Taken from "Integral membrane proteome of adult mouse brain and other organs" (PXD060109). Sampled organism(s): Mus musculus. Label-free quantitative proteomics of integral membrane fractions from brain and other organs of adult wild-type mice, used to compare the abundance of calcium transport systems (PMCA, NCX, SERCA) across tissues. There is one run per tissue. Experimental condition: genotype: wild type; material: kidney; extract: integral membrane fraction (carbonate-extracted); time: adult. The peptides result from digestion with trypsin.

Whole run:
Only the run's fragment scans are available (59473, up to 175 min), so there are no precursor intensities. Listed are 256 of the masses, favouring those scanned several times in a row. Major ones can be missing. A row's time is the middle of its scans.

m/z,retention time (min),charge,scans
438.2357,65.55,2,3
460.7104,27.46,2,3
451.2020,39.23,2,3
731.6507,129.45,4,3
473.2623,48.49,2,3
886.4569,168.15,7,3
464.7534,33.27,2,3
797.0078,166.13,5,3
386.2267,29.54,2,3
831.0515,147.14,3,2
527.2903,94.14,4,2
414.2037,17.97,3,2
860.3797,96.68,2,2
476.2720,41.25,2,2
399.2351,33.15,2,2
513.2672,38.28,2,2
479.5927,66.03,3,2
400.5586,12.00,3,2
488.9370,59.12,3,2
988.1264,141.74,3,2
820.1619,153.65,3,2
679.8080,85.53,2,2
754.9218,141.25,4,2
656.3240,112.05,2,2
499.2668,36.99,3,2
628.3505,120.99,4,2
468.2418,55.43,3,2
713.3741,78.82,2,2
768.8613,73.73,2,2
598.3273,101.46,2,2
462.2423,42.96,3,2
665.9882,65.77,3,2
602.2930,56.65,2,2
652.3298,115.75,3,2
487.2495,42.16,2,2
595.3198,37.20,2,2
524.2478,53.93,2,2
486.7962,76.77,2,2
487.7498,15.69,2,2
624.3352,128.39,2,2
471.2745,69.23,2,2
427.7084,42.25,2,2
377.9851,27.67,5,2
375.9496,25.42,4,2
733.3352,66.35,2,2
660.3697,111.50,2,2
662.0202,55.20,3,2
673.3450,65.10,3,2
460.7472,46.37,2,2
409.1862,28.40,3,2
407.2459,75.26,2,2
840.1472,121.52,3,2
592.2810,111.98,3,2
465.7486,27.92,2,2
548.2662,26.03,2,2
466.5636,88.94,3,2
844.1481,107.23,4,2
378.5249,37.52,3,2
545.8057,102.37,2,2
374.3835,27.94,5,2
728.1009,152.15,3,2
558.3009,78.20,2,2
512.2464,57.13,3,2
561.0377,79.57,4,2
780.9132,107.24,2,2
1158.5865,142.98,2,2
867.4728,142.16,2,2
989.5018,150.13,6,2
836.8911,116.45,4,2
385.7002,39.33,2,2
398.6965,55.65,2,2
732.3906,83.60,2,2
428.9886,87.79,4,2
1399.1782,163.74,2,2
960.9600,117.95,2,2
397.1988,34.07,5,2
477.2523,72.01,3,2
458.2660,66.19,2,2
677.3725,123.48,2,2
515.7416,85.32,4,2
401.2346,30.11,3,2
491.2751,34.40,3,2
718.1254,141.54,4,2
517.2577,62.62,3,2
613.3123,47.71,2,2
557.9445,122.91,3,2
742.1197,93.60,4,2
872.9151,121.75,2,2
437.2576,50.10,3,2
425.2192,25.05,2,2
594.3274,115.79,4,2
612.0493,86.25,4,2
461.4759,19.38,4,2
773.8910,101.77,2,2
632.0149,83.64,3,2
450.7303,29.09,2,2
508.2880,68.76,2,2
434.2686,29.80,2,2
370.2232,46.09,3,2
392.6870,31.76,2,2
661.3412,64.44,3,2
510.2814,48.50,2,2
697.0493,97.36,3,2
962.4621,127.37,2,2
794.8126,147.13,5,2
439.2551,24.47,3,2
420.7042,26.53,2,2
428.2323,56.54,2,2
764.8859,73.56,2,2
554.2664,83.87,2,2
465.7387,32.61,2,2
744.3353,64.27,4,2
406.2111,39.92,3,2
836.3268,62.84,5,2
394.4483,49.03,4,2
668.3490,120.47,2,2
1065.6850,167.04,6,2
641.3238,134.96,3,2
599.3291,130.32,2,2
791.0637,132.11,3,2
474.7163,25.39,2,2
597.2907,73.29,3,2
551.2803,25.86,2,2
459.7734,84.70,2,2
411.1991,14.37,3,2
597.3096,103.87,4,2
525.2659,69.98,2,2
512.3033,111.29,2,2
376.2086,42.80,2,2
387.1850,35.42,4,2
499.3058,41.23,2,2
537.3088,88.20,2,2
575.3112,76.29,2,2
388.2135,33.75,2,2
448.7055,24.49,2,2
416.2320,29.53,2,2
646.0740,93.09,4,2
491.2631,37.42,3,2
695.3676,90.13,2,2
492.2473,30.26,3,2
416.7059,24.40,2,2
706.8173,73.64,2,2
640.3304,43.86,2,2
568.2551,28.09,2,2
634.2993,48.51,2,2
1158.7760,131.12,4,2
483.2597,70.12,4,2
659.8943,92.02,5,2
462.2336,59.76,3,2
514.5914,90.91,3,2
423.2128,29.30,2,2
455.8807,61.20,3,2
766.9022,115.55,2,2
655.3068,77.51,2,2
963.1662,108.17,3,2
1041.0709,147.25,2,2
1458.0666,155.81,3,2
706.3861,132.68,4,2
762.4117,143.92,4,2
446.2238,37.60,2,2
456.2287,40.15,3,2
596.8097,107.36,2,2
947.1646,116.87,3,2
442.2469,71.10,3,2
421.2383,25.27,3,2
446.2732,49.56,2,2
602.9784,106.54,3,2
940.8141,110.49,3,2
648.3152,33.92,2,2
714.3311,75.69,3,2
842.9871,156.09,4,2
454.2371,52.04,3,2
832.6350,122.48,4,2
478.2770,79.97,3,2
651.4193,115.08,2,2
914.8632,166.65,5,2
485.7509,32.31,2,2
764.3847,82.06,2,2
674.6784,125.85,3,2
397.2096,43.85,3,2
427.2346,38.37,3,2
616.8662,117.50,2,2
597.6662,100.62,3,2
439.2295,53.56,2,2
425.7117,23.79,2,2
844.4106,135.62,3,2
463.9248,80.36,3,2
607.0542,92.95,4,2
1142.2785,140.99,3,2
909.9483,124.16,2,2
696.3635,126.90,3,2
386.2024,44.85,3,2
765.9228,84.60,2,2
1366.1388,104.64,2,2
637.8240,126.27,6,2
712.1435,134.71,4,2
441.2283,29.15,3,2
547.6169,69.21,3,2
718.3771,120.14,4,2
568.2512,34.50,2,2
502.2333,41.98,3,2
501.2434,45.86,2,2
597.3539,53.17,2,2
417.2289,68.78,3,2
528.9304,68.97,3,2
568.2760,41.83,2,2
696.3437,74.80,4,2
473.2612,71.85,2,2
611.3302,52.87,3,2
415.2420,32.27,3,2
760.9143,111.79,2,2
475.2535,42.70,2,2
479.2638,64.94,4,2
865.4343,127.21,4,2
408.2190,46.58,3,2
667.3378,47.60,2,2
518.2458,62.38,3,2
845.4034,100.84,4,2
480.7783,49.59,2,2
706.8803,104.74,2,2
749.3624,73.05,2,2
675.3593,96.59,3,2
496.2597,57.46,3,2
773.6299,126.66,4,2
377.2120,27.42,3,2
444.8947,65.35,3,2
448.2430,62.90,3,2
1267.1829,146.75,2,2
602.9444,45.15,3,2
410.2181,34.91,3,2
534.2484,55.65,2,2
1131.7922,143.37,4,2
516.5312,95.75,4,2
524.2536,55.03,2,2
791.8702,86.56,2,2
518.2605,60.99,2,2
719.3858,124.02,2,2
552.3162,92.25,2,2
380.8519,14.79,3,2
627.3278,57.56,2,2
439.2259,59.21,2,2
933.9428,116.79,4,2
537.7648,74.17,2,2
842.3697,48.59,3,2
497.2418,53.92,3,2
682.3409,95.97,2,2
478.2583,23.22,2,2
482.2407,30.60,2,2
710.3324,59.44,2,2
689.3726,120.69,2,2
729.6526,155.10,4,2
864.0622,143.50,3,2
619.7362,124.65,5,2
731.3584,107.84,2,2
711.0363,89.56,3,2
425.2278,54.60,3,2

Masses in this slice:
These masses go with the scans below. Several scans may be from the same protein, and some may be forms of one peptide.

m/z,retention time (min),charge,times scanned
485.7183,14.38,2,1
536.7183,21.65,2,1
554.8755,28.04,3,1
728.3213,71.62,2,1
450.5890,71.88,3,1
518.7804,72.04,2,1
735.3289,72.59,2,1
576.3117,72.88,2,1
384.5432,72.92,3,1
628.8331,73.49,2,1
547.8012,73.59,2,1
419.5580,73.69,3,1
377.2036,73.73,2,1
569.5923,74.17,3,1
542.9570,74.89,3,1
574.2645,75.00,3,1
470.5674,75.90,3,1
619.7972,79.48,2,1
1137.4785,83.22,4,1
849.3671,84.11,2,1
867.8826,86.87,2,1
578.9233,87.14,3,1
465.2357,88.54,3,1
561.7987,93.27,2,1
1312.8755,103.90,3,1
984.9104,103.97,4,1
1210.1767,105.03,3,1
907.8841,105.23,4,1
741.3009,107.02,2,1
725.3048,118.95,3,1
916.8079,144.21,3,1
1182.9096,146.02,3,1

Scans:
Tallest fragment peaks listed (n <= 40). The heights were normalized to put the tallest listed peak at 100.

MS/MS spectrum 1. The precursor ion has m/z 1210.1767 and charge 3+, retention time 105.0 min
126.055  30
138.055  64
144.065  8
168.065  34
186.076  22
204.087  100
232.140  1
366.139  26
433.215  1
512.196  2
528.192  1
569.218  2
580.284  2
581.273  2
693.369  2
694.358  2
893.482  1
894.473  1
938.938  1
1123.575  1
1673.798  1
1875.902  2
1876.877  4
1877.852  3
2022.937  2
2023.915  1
Fragment matches: no ion series assigned
Suggested sequence: no peptide assigned

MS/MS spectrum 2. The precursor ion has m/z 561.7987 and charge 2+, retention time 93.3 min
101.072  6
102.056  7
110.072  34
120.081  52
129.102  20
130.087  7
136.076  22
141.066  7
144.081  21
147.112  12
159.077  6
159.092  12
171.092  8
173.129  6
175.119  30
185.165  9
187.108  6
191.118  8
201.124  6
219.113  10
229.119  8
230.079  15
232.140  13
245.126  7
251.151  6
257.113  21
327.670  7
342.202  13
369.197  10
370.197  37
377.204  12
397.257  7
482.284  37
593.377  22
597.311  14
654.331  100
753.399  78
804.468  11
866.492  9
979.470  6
Fragment matches: 110.072 (imm(H)); 175.119 (y1); 229.119 (a2); 232.140 (y2); 251.151 (LH internal); 257.113 (b2); 327.670 (y6^2); 342.202 (a3); 369.197 (y3); 370.197 (b3); 377.204 (y7^2); 482.284 (y4); 597.311 (y5); 654.331 (y6); 753.399 (y7)
Suggested sequence: (fo)-DLLVGDLHGR, 0.85

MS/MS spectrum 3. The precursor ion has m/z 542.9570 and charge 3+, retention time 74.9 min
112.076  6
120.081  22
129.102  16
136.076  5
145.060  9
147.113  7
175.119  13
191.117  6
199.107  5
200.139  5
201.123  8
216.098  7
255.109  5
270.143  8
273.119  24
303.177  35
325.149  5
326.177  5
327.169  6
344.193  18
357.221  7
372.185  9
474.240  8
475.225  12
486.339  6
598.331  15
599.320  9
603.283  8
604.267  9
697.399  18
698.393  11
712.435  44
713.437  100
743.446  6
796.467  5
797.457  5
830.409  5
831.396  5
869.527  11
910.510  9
Fragment matches: 175.119 (y1); 303.177 (y2); 475.225 (y4); 598.331 (b5); 604.267 (y5); 697.399 (b6); 796.467 (b7); 831.396 (y7); 910.510 (b8)
Suggested sequence: VNRIDVVNLEGN(deam)QR, 0.95

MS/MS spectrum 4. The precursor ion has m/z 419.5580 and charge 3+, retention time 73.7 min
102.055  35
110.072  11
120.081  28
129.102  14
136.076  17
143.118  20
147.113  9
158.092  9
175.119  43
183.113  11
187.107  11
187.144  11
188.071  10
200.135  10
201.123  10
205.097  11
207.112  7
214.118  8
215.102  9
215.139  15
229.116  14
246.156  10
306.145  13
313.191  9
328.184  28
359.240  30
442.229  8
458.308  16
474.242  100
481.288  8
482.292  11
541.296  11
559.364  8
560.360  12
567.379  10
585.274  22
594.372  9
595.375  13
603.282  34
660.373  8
Fragment matches: 102.055 (imm(E)); 158.092 (y1-NH3); 175.119 (y1); 187.107 (DV-CO internal); 201.123 (a2); 214.118 (VN internal); 215.102 (DV internal); 229.116 (b2); 328.184 (b3); 474.242 (y4); 541.296 (b5); 585.274 (y5-H2O); 603.282 (y5)
Suggested sequence: IDVVNLEGNQR, 0.99
Likely interfering peptide: GIRPGLTTVLAR, charge 3, m/z 418.59; its peaks: 246.156 (y2); 359.240 (y3); 458.308 (y4); 481.288 (b5); 594.372 (b6)

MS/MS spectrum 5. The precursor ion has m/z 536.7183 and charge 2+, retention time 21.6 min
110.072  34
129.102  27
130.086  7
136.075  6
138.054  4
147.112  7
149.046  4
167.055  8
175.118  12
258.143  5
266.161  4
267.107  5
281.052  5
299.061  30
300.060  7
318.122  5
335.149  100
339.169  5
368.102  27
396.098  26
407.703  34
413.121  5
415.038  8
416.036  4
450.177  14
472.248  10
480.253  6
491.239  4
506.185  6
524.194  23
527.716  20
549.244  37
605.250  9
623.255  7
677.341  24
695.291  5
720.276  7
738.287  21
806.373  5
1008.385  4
Fragment matches: 110.072 (imm(H)); 175.118 (y1); 266.161 (HK internal); 318.122 (y2-NH3); 335.149 (y2); 339.169 (y5^2); 368.102 (a3); 396.098 (b3); 407.703 (y6^2); 450.177 (y3); 480.253 (DHKV internal); 506.185 (b4-H2O); 524.194 (b4); 527.716 (p-H2O^2); 549.244 (y4); 605.250 (b5-H2O); 623.255 (b5); 677.341 (y5); 720.276 (b6-H2O); 738.287 (b6)
Suggested sequence: C(pyrocam)DHKVDC(cam)R, 0.75

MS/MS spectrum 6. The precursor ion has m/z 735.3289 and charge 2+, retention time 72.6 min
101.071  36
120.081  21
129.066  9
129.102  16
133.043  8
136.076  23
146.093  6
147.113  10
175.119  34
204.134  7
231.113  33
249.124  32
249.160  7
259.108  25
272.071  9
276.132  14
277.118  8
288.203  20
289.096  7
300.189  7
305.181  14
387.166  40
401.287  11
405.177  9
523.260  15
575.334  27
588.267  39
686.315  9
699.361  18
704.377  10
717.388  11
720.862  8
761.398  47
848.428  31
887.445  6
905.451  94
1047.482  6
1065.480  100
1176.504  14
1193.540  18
Fragment matches: 101.071 (imm(Q)); 120.081 (imm(F)); 133.043 (imm(C(cam))); 175.119 (y1); 249.124 (a2); 259.108 (b2-H2O); 276.132 (FQ internal); 277.118 (b2); 288.203 (y2); 289.096 (QC(cam) internal); 387.166 (b3-H2O); 401.287 (y3); 405.177 (b3); 575.334 (y4); 588.267 (y10-H2O^2); 704.377 (y5); 761.398 (y6); 848.428 (y7); 887.445 (y8-H2O); 905.451 (y8); 1065.480 (y9); 1176.504 (y10-NH3); 1193.540 (y10)
Suggested sequence: EFQC(cam)GSGEC(pam)ILR, 0.90

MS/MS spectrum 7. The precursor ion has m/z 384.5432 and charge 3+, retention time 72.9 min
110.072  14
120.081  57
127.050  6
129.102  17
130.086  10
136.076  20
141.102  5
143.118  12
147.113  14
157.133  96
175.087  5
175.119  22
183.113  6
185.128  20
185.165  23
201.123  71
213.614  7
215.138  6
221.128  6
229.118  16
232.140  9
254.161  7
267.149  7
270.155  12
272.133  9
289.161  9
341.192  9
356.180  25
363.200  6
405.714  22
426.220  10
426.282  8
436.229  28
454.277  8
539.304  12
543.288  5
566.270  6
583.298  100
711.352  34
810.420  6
Fragment matches: 110.072 (imm(H)); 175.119 (y1); 201.123 (a2); 213.614 (y3^2); 229.118 (b2); 232.140 (y2); 270.155 (y4^2); 356.180 (y6^2); 405.714 (y7^2); 426.220 (y3); 539.304 (y4); 711.352 (y6); 810.420 (y7)
Suggested sequence: DLLVGDLH(cam)GR, 0.65

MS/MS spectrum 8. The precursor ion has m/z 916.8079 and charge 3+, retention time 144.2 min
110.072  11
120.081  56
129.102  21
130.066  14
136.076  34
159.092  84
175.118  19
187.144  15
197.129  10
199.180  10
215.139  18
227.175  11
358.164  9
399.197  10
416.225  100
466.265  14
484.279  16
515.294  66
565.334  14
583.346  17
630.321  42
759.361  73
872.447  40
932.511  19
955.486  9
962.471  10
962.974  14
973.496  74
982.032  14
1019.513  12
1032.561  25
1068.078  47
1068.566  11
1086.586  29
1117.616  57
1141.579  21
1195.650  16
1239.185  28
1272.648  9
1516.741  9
Fragment matches: 120.081 (imm(F)); 159.092 (imm(W)); 175.118 (y1); 187.144 (LT-CO internal); 197.129 (VP internal); 215.139 (LT internal); 358.164 (LDE internal); 399.197 (y4-NH3); 416.225 (y4); 484.279 (b5-H2O); 515.294 (y5); 583.346 (b6-H2O); 630.321 (y6); 759.361 (y7); 872.447 (y8); 955.486 (y9-H2O); 973.496 (y9); 1068.566 (y10-H2O); 1086.586 (y10); 1272.648 (y11); 1516.741 (y13)
Suggested sequence: VSLTTVLNSGFLDEWLTLEDVPSGR, 0.90

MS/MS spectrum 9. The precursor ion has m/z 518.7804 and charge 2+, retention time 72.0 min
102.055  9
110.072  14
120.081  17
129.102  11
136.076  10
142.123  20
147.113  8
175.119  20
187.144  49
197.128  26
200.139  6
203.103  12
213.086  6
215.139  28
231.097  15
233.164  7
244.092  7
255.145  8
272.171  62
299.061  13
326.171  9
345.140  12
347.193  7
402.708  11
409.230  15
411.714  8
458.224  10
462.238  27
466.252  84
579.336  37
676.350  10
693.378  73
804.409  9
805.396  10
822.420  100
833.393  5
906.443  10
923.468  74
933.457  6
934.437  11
Fragment matches: 102.055 (imm(E)); 110.072 (imm(H)); 175.119 (y1); 187.144 (a2); 197.128 (b2-H2O); 203.103 (TE-CO internal); 213.086 (TE-H2O internal); 215.139 (b2); 231.097 (TE internal); 244.092 (EN internal); 255.145 (y2-NH3); 272.171 (y2); 326.171 (b3-H2O); 345.140 (TEN internal); 347.193 (y6^2); 402.708 (y7-H2O^2); 409.230 (y3); 411.714 (y7^2); 458.224 (b4); 462.238 (y8^2); 466.252 (y4); 579.336 (y5); 676.350 (y6-NH3); 693.378 (y6); 804.409 (y7-H2O); 805.396 (y7-NH3); 822.420 (y7); 906.443 (y8-NH3); 923.468 (y8)
Suggested sequence: ITENLGHPR, 0.99

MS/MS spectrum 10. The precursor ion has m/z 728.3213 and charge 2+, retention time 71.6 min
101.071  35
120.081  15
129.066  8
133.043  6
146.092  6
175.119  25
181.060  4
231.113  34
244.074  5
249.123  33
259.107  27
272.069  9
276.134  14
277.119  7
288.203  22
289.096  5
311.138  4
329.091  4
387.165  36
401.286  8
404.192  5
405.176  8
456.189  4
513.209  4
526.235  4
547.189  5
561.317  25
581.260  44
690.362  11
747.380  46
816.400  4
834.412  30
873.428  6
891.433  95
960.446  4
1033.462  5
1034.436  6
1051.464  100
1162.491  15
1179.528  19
Compared with scan 6, the neutral mass is about 14.02 Da lighter. Recurring here: that scan's b2, b3, y1, y2 and y3. Shifted by that mass: scan 6's y4 to 561.317, y5 to 690.362, y6 to 747.380, y7 to 834.412, y8 to 891.433.
Fragment matches: 101.071 (imm(Q)); 120.081 (imm(F)); 133.043 (imm(C(cam))); 175.119 (y1); 249.123 (a2); 259.107 (b2-H2O); 276.134 (FQ internal); 277.119 (b2); 288.203 (y2); 289.096 (QC(cam) internal); 387.165 (b3-H2O); 401.286 (y3); 405.176 (b3); 526.235 (y9^2); 561.317 (y4); 581.260 (y10-H2O^2); 690.362 (y5); 747.380 (y6); 816.400 (y7-H2O); 834.412 (y7); 873.428 (y8-H2O); 891.433 (y8); 1033.462 (y9-H2O); 1034.436 (y9-NH3); 1051.464 (y9); 1162.491 (y10-NH3); 1179.528 (y10)
Suggested sequence: EFQC(cam)GSGEC(cam)ILR, 0.99

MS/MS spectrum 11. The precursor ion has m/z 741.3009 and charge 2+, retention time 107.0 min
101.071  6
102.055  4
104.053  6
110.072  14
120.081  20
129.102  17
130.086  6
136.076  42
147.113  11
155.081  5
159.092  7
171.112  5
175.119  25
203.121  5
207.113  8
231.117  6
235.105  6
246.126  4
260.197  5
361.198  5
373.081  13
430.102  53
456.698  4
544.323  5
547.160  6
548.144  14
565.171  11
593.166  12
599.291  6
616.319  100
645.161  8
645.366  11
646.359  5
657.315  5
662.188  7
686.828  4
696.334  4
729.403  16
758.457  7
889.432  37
Fragment matches: 136.076 (imm(Y)); 159.092 (imm(W)); 175.119 (y1); 361.198 (y2); 373.081 (b3); 430.102 (b4); 565.171 (a5); 593.166 (b5); 599.291 (y5-NH3); 616.319 (y5); 729.403 (y6); 889.432 (y7)
Suggested sequence: C(cam)DN(-nh3)GYC(cam)IPASWR, 0.70

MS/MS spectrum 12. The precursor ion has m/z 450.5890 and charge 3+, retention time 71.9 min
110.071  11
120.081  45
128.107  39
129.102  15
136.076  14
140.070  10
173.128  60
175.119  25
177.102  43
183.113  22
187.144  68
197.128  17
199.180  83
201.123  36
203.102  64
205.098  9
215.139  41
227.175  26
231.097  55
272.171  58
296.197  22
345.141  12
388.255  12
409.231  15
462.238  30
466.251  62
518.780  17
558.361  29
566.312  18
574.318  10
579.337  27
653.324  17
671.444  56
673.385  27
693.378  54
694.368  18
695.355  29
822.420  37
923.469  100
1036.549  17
Against scan 9, this peptide measures about 313.20 Da heavier. Shared peaks include that scan's y2, y3, y4, y5, y6, y7, y8 and y8^2.
Fragment matches: 110.071 (imm(H)); 173.128 (a2); 175.119 (y1); 183.113 (b2-H2O); 187.144 (TL-CO internal); 197.128 (TL-H2O internal); 199.180 (LI-CO internal); 201.123 (b2); 203.102 (TE-CO internal); 215.139 (TL internal); 227.175 (LI internal); 231.097 (TE internal); 272.171 (y2); 296.197 (b3-H2O); 345.141 (TEN internal); 409.231 (y3); 462.238 (y8^2); 466.251 (y4); 518.780 (y9^2); 566.312 (y10-H2O^2); 579.337 (y5); 693.378 (y6); 822.420 (y7); 923.469 (y8); 1036.549 (y9)
Suggested sequence: VTLITENLGHPR, 0.99

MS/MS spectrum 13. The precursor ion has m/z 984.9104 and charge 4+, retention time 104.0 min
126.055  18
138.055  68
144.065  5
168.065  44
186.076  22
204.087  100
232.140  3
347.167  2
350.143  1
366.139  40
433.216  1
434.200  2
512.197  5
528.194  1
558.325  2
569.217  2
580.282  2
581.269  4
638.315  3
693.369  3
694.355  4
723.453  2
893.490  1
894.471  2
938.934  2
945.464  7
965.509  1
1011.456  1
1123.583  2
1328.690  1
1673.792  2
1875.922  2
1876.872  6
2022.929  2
Fragment matches: no ion series assigned
Suggested sequence: none found

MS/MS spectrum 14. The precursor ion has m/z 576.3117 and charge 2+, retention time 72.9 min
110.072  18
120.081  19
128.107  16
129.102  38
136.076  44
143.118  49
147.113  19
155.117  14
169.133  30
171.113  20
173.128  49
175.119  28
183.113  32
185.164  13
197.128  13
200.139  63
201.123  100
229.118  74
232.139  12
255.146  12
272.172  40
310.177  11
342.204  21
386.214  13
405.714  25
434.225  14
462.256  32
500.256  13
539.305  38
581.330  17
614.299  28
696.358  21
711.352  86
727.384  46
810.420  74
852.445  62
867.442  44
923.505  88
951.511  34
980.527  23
Fragment matches: 110.072 (imm(H)); 175.119 (y1); 201.123 (a2); 229.118 (b2); 232.139 (y2); 342.204 (b3); 405.714 (y7^2); 462.256 (y8^2); 539.305 (y4); 711.352 (y6); 810.420 (y7); 923.505 (y8)
Suggested sequence: DLLVGDLH(cam)GR, 0.70

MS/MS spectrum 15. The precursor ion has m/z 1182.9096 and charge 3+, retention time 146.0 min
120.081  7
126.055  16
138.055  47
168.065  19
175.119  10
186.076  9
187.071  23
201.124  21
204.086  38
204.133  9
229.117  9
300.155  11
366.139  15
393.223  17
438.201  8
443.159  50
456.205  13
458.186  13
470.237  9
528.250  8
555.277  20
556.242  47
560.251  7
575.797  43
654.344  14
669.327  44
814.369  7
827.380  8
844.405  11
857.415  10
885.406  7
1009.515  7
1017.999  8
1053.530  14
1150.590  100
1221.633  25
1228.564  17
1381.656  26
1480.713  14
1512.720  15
Fragment matches: 120.081 (imm(F)); 175.119 (y1); 187.071 (GE internal); 201.124 (EV-CO internal); 229.117 (EV internal); 300.155 (LGE internal); 393.223 (y3); 443.159 (b4); 456.205 (PAGTE internal); 470.237 (y8-NH3^2); 528.250 (a5); 555.277 (PAGTEV internal); 556.242 (b5); 575.797 (y10^2); 669.327 (b6); 1017.999 (y19^2); 1053.530 (y9); 1150.590 (y10); 1221.633 (y11); 1228.564 (b11); 1381.656 (y12); 1480.713 (y13); 1512.720 (b14)
Suggested sequence: C(pyrocam)LGELIC(cam)TLNAANVPAGTEVVC(cam)APPTAYIDFAR, 0.35

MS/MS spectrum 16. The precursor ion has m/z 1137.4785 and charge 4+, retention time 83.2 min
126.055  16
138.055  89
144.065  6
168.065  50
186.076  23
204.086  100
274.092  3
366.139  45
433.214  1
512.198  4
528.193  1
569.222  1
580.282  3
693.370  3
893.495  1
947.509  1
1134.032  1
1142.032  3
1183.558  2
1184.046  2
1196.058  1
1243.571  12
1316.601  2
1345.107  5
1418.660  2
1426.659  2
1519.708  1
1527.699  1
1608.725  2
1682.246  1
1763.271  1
Fragment matches: 138.055 (HexNAc fragment); 144.065 (HexNAc fragment); 168.065 (HexNAc-2H2O); 186.076 (HexNAc-H2O); 204.086 (HexNAc); 366.139 (HexHexNAc); 433.214 (y4); 512.198 (HexHexNAcFuc); 528.193 (Hex2HexNAc); 580.282 (y5); 693.370 (y6); 893.495 (y8); 947.509 (y9-NH3); 1142.032 (Y0^2); 1243.571 (Y1^2); 1316.601 (Y1+Fuc^2); 1345.107 (Y2^2)
Suggested sequence: GQHC(cam)KSNDSFSAASIIFSNGR plus an N-glycan near 2264 Da; its composition is open, 0.90

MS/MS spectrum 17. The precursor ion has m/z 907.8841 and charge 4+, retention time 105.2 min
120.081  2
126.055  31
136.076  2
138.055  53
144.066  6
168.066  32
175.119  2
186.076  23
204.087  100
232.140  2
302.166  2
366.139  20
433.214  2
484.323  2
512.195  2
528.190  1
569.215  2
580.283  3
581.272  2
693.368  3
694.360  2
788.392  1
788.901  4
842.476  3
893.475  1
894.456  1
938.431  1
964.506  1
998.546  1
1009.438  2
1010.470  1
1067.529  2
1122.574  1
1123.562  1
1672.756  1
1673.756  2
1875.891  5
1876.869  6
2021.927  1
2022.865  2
Fragment matches: 120.081 (imm(F)); 138.055 (HexNAc fragment); 144.066 (HexNAc fragment); 168.066 (HexNAc-2H2O); 175.119 (y1); 186.076 (HexNAc-H2O); 204.087 (HexNAc); 232.140 (y2); 366.139 (HexHexNAc); 433.214 (y4); 512.195 (HexHexNAcFuc); 528.190 (Hex2HexNAc); 580.283 (y5); 693.368 (y6); 893.475 (y8); 938.431 (Y1^2); 964.506 (y9); 1122.574 (y11); 1875.891 (Y1); 2021.927 (Y1+Fuc)
Suggested sequence: SNDSFSAASIIFSNGR, glycosylated (about 1956 Da of glycan, composition uncertain), 0.90

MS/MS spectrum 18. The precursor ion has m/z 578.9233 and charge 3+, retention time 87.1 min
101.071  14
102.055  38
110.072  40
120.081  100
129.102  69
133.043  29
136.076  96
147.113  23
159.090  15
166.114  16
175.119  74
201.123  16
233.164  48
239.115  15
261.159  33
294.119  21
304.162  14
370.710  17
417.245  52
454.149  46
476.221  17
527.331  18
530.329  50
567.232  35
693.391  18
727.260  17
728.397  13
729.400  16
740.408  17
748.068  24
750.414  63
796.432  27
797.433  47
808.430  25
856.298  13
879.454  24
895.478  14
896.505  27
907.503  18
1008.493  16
Fragment matches: 101.071 (imm(Q)); 102.055 (imm(E)); 110.072 (imm(H)); 133.043 (imm(C(cam))); 136.076 (imm(Y)); 175.119 (y1); 294.119 (b2); 304.162 (y2); 417.245 (y3); 454.149 (b3); 530.329 (y4); 567.232 (b4); 693.391 (y5); 727.260 (b5); 750.414 (y6); 856.298 (b6); 879.454 (y7); 1008.493 (y8)
Suggested sequence: (fo)-HQC(cam)LC(cam)EEGYILER, 0.85

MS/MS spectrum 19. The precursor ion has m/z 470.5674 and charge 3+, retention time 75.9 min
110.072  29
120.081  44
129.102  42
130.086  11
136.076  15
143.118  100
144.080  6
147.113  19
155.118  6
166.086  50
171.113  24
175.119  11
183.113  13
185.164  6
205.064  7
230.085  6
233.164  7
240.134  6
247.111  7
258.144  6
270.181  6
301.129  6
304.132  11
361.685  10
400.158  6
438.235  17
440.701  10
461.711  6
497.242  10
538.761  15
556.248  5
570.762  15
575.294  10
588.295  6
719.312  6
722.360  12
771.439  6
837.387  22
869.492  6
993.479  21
Fragment matches: 110.072 (imm(H)); 120.081 (imm(F)); 129.102 (y1-H2O); 130.086 (y1-NH3); 136.076 (imm(Y)); 143.118 (a2); 147.113 (y1); 171.113 (b2); 205.064 (M(ox)G internal); 247.111 (VM(ox) internal); 258.144 (y2-NH3); 270.181 (b3); 301.129 (HY internal); 304.132 (VM(ox)G internal); 361.685 (y5^2); 438.235 (y3); 497.242 (y8^2); 538.761 (y9-CH4SO^2); 570.762 (y9^2); 575.294 (y4); 722.360 (y5); 837.387 (y6); 993.479 (y8)
Suggested sequence: GIVM(ox)GVDFHYQK, 0.99

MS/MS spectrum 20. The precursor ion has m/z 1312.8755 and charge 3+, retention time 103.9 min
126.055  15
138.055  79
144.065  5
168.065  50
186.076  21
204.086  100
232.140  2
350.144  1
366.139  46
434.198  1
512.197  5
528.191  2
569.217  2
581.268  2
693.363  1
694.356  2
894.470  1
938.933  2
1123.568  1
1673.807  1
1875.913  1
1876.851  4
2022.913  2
Fragment matches: no ion series assigned
Suggested sequence: unassigned

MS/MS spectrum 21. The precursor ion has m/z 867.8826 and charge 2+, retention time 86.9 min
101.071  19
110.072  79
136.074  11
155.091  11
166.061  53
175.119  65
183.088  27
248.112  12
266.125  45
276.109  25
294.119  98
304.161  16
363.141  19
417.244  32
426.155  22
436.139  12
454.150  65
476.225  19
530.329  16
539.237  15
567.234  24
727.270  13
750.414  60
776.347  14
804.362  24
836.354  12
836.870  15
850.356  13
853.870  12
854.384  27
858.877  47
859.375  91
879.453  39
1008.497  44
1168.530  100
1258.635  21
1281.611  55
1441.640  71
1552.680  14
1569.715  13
Same neutral mass as scan 18, in a different charge state and at about the same time. Recurring here: that scan's b5, y1, y2, y3, y4, y6, y7 and y8.
Fragment matches: 101.071 (imm(Q)); 110.072 (imm(H)); 136.074 (imm(Y)); 166.061 (b1); 175.119 (y1); 266.125 (a2); 276.109 (b2-H2O); 294.119 (b2); 304.161 (y2); 417.244 (y3); 426.155 (a3); 436.139 (b3-H2O); 454.150 (b3); 530.329 (y4); 539.237 (a4); 567.234 (b4); 727.270 (b5); 750.414 (y6); 776.347 (y12-H2O^2); 858.877 (p-H2O^2); 859.375 (p-NH3^2); 879.453 (y7); 1008.497 (y8); 1168.530 (y9); 1281.611 (y10); 1441.640 (y11); 1552.680 (y12-NH3); 1569.715 (y12)
Suggested sequence: (fo)-HQC(cam)LC(cam)EEGYILER, 0.90

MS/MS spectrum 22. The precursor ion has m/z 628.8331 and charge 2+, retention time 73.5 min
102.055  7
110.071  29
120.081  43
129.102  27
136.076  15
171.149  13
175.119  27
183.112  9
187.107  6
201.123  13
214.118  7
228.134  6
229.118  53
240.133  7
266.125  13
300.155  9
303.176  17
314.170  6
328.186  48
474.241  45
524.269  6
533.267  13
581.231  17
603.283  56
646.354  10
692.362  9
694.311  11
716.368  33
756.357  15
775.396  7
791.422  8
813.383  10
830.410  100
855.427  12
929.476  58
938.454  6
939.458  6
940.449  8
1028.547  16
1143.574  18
Same neutral mass as scan 4, at another charge and at about the same time. Recurring here: scan 4's b2, b3, y1, y4 and y5.
Fragment matches: 102.055 (imm(E)); 175.119 (y1); 201.123 (a2); 214.118 (VN internal); 228.134 (NL internal); 229.118 (b2); 300.155 (LEG internal); 303.176 (y2); 314.170 (DVV internal); 328.186 (b3); 474.241 (y4); 524.269 (b5-NH3); 603.283 (y5); 716.368 (y6); 813.383 (y7-NH3); 830.410 (y7); 929.476 (y8); 1028.547 (y9); 1143.574 (y10)
Suggested sequence: IDVVNLEGNQR, 0.99
Likely interfering peptide: HQEGEIFDTEKEKYEITEQR, charge 4, m/z 628.05; its peaks: 266.125 (b2); 533.267 (y4); 581.231 (b5); 646.354 (y5); 694.311 (b6); 775.396 (y6); 938.454 (y7)

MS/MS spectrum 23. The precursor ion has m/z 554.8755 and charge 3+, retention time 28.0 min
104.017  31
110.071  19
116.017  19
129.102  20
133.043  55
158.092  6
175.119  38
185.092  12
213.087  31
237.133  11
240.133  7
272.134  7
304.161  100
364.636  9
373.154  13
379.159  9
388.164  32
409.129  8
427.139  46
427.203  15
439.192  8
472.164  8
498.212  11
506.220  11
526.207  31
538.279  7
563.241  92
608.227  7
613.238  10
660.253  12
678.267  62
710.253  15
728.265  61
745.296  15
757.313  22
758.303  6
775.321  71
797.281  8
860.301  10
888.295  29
Fragment matches: no ion series assigned
Suggested sequence: not identified

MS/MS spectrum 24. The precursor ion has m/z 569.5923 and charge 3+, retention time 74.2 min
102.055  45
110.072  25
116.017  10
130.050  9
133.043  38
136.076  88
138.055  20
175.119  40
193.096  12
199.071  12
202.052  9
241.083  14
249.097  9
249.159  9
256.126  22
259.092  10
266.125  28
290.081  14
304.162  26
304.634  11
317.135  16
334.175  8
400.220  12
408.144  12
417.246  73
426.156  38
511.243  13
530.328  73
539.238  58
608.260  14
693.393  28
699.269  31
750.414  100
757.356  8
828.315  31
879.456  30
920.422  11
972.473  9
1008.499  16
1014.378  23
Against scan 18, this peptide measures about 27.99 Da lighter. Shared peaks include scan 18's y1, y2, y3, y4, y5, y6, y7 and y8. Shifted by that mass: scan 18's b2 to 266.125, b3 to 426.156, b4 to 539.238, b5 to 699.269, b6 to 828.315.
Fragment matches: 102.055 (imm(E)); 110.072 (imm(H)); 133.043 (imm(C(cam))); 136.076 (imm(Y)); 175.119 (y1); 241.083 (EE-H2O internal); 249.097 (b2-NH3); 259.092 (EE internal); 266.125 (b2); 290.081 (C(cam)E internal); 304.162 (y2); 334.175 (GYI internal); 400.220 (y3-NH3); 408.144 (b3-H2O); 417.246 (y3); 426.156 (b3); 511.243 (a4); 530.328 (y4); 539.238 (b4); 693.393 (y5); 699.269 (b5); 750.414 (y6); 828.315 (b6); 879.456 (y7); 1008.499 (y8); 1014.378 (b8)
Suggested sequence: HQC(cam)LC(cam)EEGYILER, 0.99

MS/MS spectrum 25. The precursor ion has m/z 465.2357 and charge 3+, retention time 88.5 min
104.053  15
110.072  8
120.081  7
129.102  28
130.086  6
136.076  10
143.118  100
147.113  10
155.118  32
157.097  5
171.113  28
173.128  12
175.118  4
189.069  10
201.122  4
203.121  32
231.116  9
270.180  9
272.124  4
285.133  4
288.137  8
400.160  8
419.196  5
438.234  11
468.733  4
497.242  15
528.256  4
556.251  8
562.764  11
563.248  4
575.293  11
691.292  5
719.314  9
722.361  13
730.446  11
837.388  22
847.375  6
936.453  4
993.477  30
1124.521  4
Compared with scan 19, this peptide measures about 16.00 Da lighter. Shared peaks include scan 19's b3, y1, y3, y4, y5, y6, y8 and y8^2. Moved by the same mass, divided by the ion's charge: scan 19's y9^2 to 562.764.
Fragment matches: 104.053 (imm(M)); 110.072 (imm(H)); 120.081 (imm(F)); 129.102 (y1-H2O); 130.086 (y1-NH3); 136.076 (imm(Y)); 143.118 (a2); 147.113 (y1); 157.097 (GV internal); 171.113 (b2); 189.069 (MG internal); 203.121 (VM-CO internal); 231.116 (VM internal); 270.180 (b3); 272.124 (GVD internal); 285.133 (FH internal); 288.137 (VMG internal); 400.160 (DFH internal); 419.196 (y6^2); 438.234 (y3); 468.733 (y7^2); 497.242 (y8^2); 562.764 (y9^2); 575.293 (y4); 722.361 (y5); 837.388 (y6); 936.453 (y7); 993.477 (y8); 1124.521 (y9)
Suggested sequence: GIVMGVDFHYQK, 0.99

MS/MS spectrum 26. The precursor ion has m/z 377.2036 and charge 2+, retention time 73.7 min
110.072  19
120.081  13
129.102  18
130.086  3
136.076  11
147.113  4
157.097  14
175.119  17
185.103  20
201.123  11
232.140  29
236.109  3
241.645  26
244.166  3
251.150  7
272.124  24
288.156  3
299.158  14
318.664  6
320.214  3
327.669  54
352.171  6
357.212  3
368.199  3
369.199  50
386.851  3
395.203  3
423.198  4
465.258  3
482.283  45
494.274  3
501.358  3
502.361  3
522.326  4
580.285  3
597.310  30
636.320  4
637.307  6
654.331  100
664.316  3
Compared with scan 2, this peptide measures about 369.19 Da lighter. The peaks in common include that scan's y1, y2, y3, y4, y5, y6 and y6^2.
Fragment matches: 110.072 (imm(H)); 129.102 (a2); 157.097 (b2); 175.119 (y1); 232.140 (y2); 241.645 (y4^2); 251.150 (LH internal); 272.124 (b3); 299.158 (y5^2); 318.664 (y6-H2O^2); 327.669 (y6^2); 352.171 (y3-NH3); 368.199 (p-H2O^2); 369.199 (y3); 423.198 (GDLH internal); 465.258 (y4-NH3); 482.283 (y4); 580.285 (y5-NH3); 597.310 (y5); 636.320 (y6-H2O); 637.307 (y6-NH3); 654.331 (y6)
Suggested sequence: VGDLHGR, 0.99

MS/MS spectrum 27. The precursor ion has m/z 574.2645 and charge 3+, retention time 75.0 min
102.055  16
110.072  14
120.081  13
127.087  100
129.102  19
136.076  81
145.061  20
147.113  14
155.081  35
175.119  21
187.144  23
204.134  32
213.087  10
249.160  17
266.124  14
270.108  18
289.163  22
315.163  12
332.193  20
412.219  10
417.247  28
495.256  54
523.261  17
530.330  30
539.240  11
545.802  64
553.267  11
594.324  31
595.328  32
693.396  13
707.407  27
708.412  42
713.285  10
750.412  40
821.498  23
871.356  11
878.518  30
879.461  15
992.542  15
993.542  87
Against scan 24, the neutral mass is about 14.02 Da heavier. Shared peaks include scan 24's b2, b4, y1, y3, y4, y5, y6 and y7. Moved by the same mass: scan 24's b5 to 713.285.
Fragment matches: 102.055 (imm(E)); 110.072 (imm(H)); 136.076 (imm(Y)); 175.119 (y1); 266.124 (b2); 417.247 (y3); 530.330 (y4); 539.240 (b4); 693.396 (y5); 713.285 (b5); 750.412 (y6); 879.461 (y7)
Suggested sequence: HQC(cam)LC(pam)EEGYILER, 0.90

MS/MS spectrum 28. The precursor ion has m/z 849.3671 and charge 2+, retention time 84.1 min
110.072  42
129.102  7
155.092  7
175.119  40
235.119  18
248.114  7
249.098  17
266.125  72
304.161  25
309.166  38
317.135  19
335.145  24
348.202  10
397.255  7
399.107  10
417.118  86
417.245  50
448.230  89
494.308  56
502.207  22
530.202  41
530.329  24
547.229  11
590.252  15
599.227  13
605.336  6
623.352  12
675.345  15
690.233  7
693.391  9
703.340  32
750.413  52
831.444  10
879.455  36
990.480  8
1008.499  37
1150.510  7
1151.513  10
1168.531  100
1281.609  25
Compared with scan 24, this peptide measures about 9.04 Da lighter. The peaks in common include that scan's y1, y2, y3, y4, y5, y6, y7 and y8. Shifted by that mass: scan 24's b3 to 417.118, b4 to 530.202, b5 to 690.233.
Fragment matches: 110.072 (imm(H)); 175.119 (y1); 248.114 (b2-H2O); 249.098 (b2-NH3); 266.125 (b2); 304.161 (y2); 399.107 (b3-H2O); 417.118 (b3); 417.245 (y3); 502.207 (a4); 530.202 (b4); 530.329 (y4); 690.233 (b5); 693.391 (y5); 750.413 (y6); 879.455 (y7); 990.480 (y8-H2O); 1008.499 (y8); 1150.510 (y9-H2O); 1151.513 (y9-H2O M+1); 1168.531 (y9); 1281.609 (y10)
Suggested sequence: HQC(triox)LC(cam)EEGYILER, 0.90

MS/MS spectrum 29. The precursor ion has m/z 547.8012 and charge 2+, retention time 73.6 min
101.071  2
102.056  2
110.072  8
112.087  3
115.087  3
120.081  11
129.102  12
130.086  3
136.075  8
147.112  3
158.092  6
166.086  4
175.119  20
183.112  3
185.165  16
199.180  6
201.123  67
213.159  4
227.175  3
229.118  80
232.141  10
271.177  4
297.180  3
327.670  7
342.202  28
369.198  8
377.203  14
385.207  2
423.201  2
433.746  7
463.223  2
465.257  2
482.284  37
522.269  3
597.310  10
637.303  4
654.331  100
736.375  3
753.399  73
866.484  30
Compared with scan 2, the neutral mass is about 28.00 Da lighter. Recurring here: that scan's y2, y3, y4, y5, y6, y6^2, y7 and y7^2. Moved by the same mass: that scan's b2 to 229.118, b3 to 342.202.
Fragment matches: 110.072 (imm(H)); 112.087 (imm(R-NH3)); 158.092 (y1-NH3); 175.119 (y1); 185.165 (LV-CO internal); 199.180 (LL-CO internal); 201.123 (a2); 213.159 (LV internal); 227.175 (LL internal); 229.118 (b2); 232.141 (y2); 327.670 (y6^2); 342.202 (b3); 369.198 (y3); 377.203 (y7^2); 385.207 (LVGD internal); 423.201 (GDLH internal); 433.746 (y8^2); 465.257 (y4-NH3); 482.284 (y4); 597.310 (y5); 637.303 (y6-NH3); 654.331 (y6); 736.375 (y7-NH3); 753.399 (y7); 866.484 (y8)
Suggested sequence: DLLVGDLHGR, 0.99

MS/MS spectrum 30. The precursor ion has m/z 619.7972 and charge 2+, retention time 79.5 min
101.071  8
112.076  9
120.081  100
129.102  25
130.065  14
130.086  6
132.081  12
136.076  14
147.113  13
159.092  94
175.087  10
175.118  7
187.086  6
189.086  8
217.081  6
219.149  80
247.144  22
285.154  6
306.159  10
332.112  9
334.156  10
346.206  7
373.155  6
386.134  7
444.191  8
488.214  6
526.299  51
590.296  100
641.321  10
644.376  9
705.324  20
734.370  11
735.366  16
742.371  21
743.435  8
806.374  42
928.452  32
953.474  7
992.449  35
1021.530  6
Fragment matches: 101.071 (imm(Q)); 120.081 (imm(F)); 129.102 (y1-H2O); 130.086 (y1-NH3); 147.113 (y1); 159.092 (imm(W)); 189.086 (TD-CO internal); 217.081 (TD internal); 219.149 (a2); 247.144 (b2); 306.159 (FW-CO internal); 334.156 (FW internal); 346.206 (y3); 373.155 (PM(ox)Q internal); 444.191 (PM(ox)QA internal); 488.214 (y8-NH3^2); 526.299 (y5-CH4SO); 590.296 (y5); 641.321 (y6-CH4SO); 705.324 (y6); 742.371 (y7-CH4SO); 806.374 (y7); 928.452 (y8-CH4SO); 992.449 (y8)
Suggested sequence: VFWTDPM(ox)QAK, 0.99

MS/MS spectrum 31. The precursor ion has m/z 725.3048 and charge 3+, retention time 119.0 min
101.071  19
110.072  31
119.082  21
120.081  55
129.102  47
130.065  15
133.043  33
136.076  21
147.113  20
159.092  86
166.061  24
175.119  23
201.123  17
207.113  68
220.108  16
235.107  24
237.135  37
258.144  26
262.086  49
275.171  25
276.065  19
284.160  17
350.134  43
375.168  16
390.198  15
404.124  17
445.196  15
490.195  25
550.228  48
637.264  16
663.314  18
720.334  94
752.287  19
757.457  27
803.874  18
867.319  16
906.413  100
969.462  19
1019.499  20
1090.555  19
Fragment matches: 101.071 (imm(Q)); 120.081 (imm(F)); 129.102 (y1-H2O); 133.043 (imm(C(cam))); 147.113 (y1); 159.092 (imm(W)); 258.144 (y2-NH3); 262.086 (b2); 275.171 (y2); 276.065 (DC(cam) internal); 375.168 (b3); 390.198 (y3); 404.124 (DC(cam)Q internal); 445.196 (y7-NH3^2); 490.195 (b4); 550.228 (y4); 637.264 (b5); 663.314 (y5); 720.334 (y6); 752.287 (b6); 867.319 (b7); 906.413 (y7); 1019.499 (y8)
Suggested sequence: TC(cam)IDFDDC(cam)QIWGIC(cam)DQK, 0.99

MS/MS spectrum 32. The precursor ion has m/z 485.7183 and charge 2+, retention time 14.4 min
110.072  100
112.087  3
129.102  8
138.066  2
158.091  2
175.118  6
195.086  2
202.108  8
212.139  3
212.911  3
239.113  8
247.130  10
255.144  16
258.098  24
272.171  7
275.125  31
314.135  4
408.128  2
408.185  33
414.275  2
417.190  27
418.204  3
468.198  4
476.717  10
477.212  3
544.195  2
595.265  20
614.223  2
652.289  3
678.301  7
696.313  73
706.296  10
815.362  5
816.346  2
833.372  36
Fragment matches: 110.072 (imm(H)); 112.087 (imm(R-NH3)); 158.091 (y1-NH3); 175.118 (y1); 239.113 (HT internal); 247.130 (a2); 255.144 (y2-NH3); 272.171 (y2); 275.125 (b2); 408.185 (y6-H2O^2); 417.190 (y6^2); 418.204 (y3-NH3); 476.717 (p-H2O^2); 595.265 (y4); 678.301 (y5-H2O); 696.313 (y5); 815.362 (y6-H2O); 816.346 (y6-NH3); 833.372 (y6)
Suggested sequence: HHTC(cam)YPR, 0.99

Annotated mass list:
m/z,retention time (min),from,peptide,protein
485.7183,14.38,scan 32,HHTC(cam)YPR,Lrp2
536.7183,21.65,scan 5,C(pyrocam)DHKVDC(cam)R (uncertain),"Lrp2, if the peptide is right"
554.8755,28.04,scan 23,unknown,-
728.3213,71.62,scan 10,EFQC(cam)GSGEC(cam)ILR,Lrp2
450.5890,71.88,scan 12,VTLITENLGHPR,Lrp2
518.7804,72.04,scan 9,ITENLGHPR,Lrp2
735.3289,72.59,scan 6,EFQC(cam)GSGEC(pam)ILR,Lrp2
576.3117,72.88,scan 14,DLLVGDLH(cam)GR (uncertain),"Lrp2, if the peptide is right"
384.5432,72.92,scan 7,DLLVGDLH(cam)GR (uncertain),"Lrp2, if the peptide is right"
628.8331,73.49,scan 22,IDVVNLEGNQR,Lrp2
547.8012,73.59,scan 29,DLLVGDLHGR,Lrp2
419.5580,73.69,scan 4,IDVVNLEGNQR,Lrp2
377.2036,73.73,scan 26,VGDLHGR,Lrp2
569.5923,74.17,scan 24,HQC(cam)LC(cam)EEGYILER,Lrp2
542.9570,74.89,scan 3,VNRIDVVNLEGN(deam)QR,Lrp2
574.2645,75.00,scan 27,HQC(cam)LC(pam)EEGYILER,Lrp2
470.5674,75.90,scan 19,GIVM(ox)GVDFHYQK,Lrp2
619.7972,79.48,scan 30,VFWTDPM(ox)QAK,Lrp2
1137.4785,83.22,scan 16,"GQHC(cam)KSNDSFSAASIIFSNGR with an N-glycan of about 2264 Da, composition not settled",Lrp2
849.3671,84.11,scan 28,HQC(triox)LC(cam)EEGYILER,Lrp2
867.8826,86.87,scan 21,(fo)-HQC(cam)LC(cam)EEGYILER,Lrp2
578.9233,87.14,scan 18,(fo)-HQC(cam)LC(cam)EEGYILER,Lrp2
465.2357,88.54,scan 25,GIVMGVDFHYQK,Lrp2
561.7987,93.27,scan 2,(fo)-DLLVGDLHGR,Lrp2
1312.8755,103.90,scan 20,unknown,-
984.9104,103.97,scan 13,unknown,-
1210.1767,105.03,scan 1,unknown,-
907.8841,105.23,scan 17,SNDSFSAASIIFSNGR carrying about 1956 Da of N-glycan of unsettled composition,Lrp2
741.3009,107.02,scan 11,C(cam)DN(-nh3)GYC(cam)IPASWR (uncertain),"Lrp2, if the peptide is right"
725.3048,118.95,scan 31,TC(cam)IDFDDC(cam)QIWGIC(cam)DQK,Lrp2
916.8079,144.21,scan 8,VSLTTVLNSGFLDEWLTLEDVPSGR,Esyt1
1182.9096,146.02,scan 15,C(pyrocam)LGELIC(cam)TLNAANVPAGTEVVC(cam)APPTAYIDFAR (only a guess),"Tpi1, if the peptide is right"

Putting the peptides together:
- Scans 2, 3, 4, 6, 9, 10, 12, 16, 17, 18, 19, 21, 22, 24, 25, 26, 27, 28, 29, 30, 31 and 32: 14 peptides of Low-density lipoprotein receptor-related protein 2 (Lrp2, A2ARV4). These scans cover residues 187-198, 262-268, 344-360, 368-411, 423-434, 437-446 and 487-512 of its 4660 residues. Scans 5, 7, 11 and 14 may belong here too.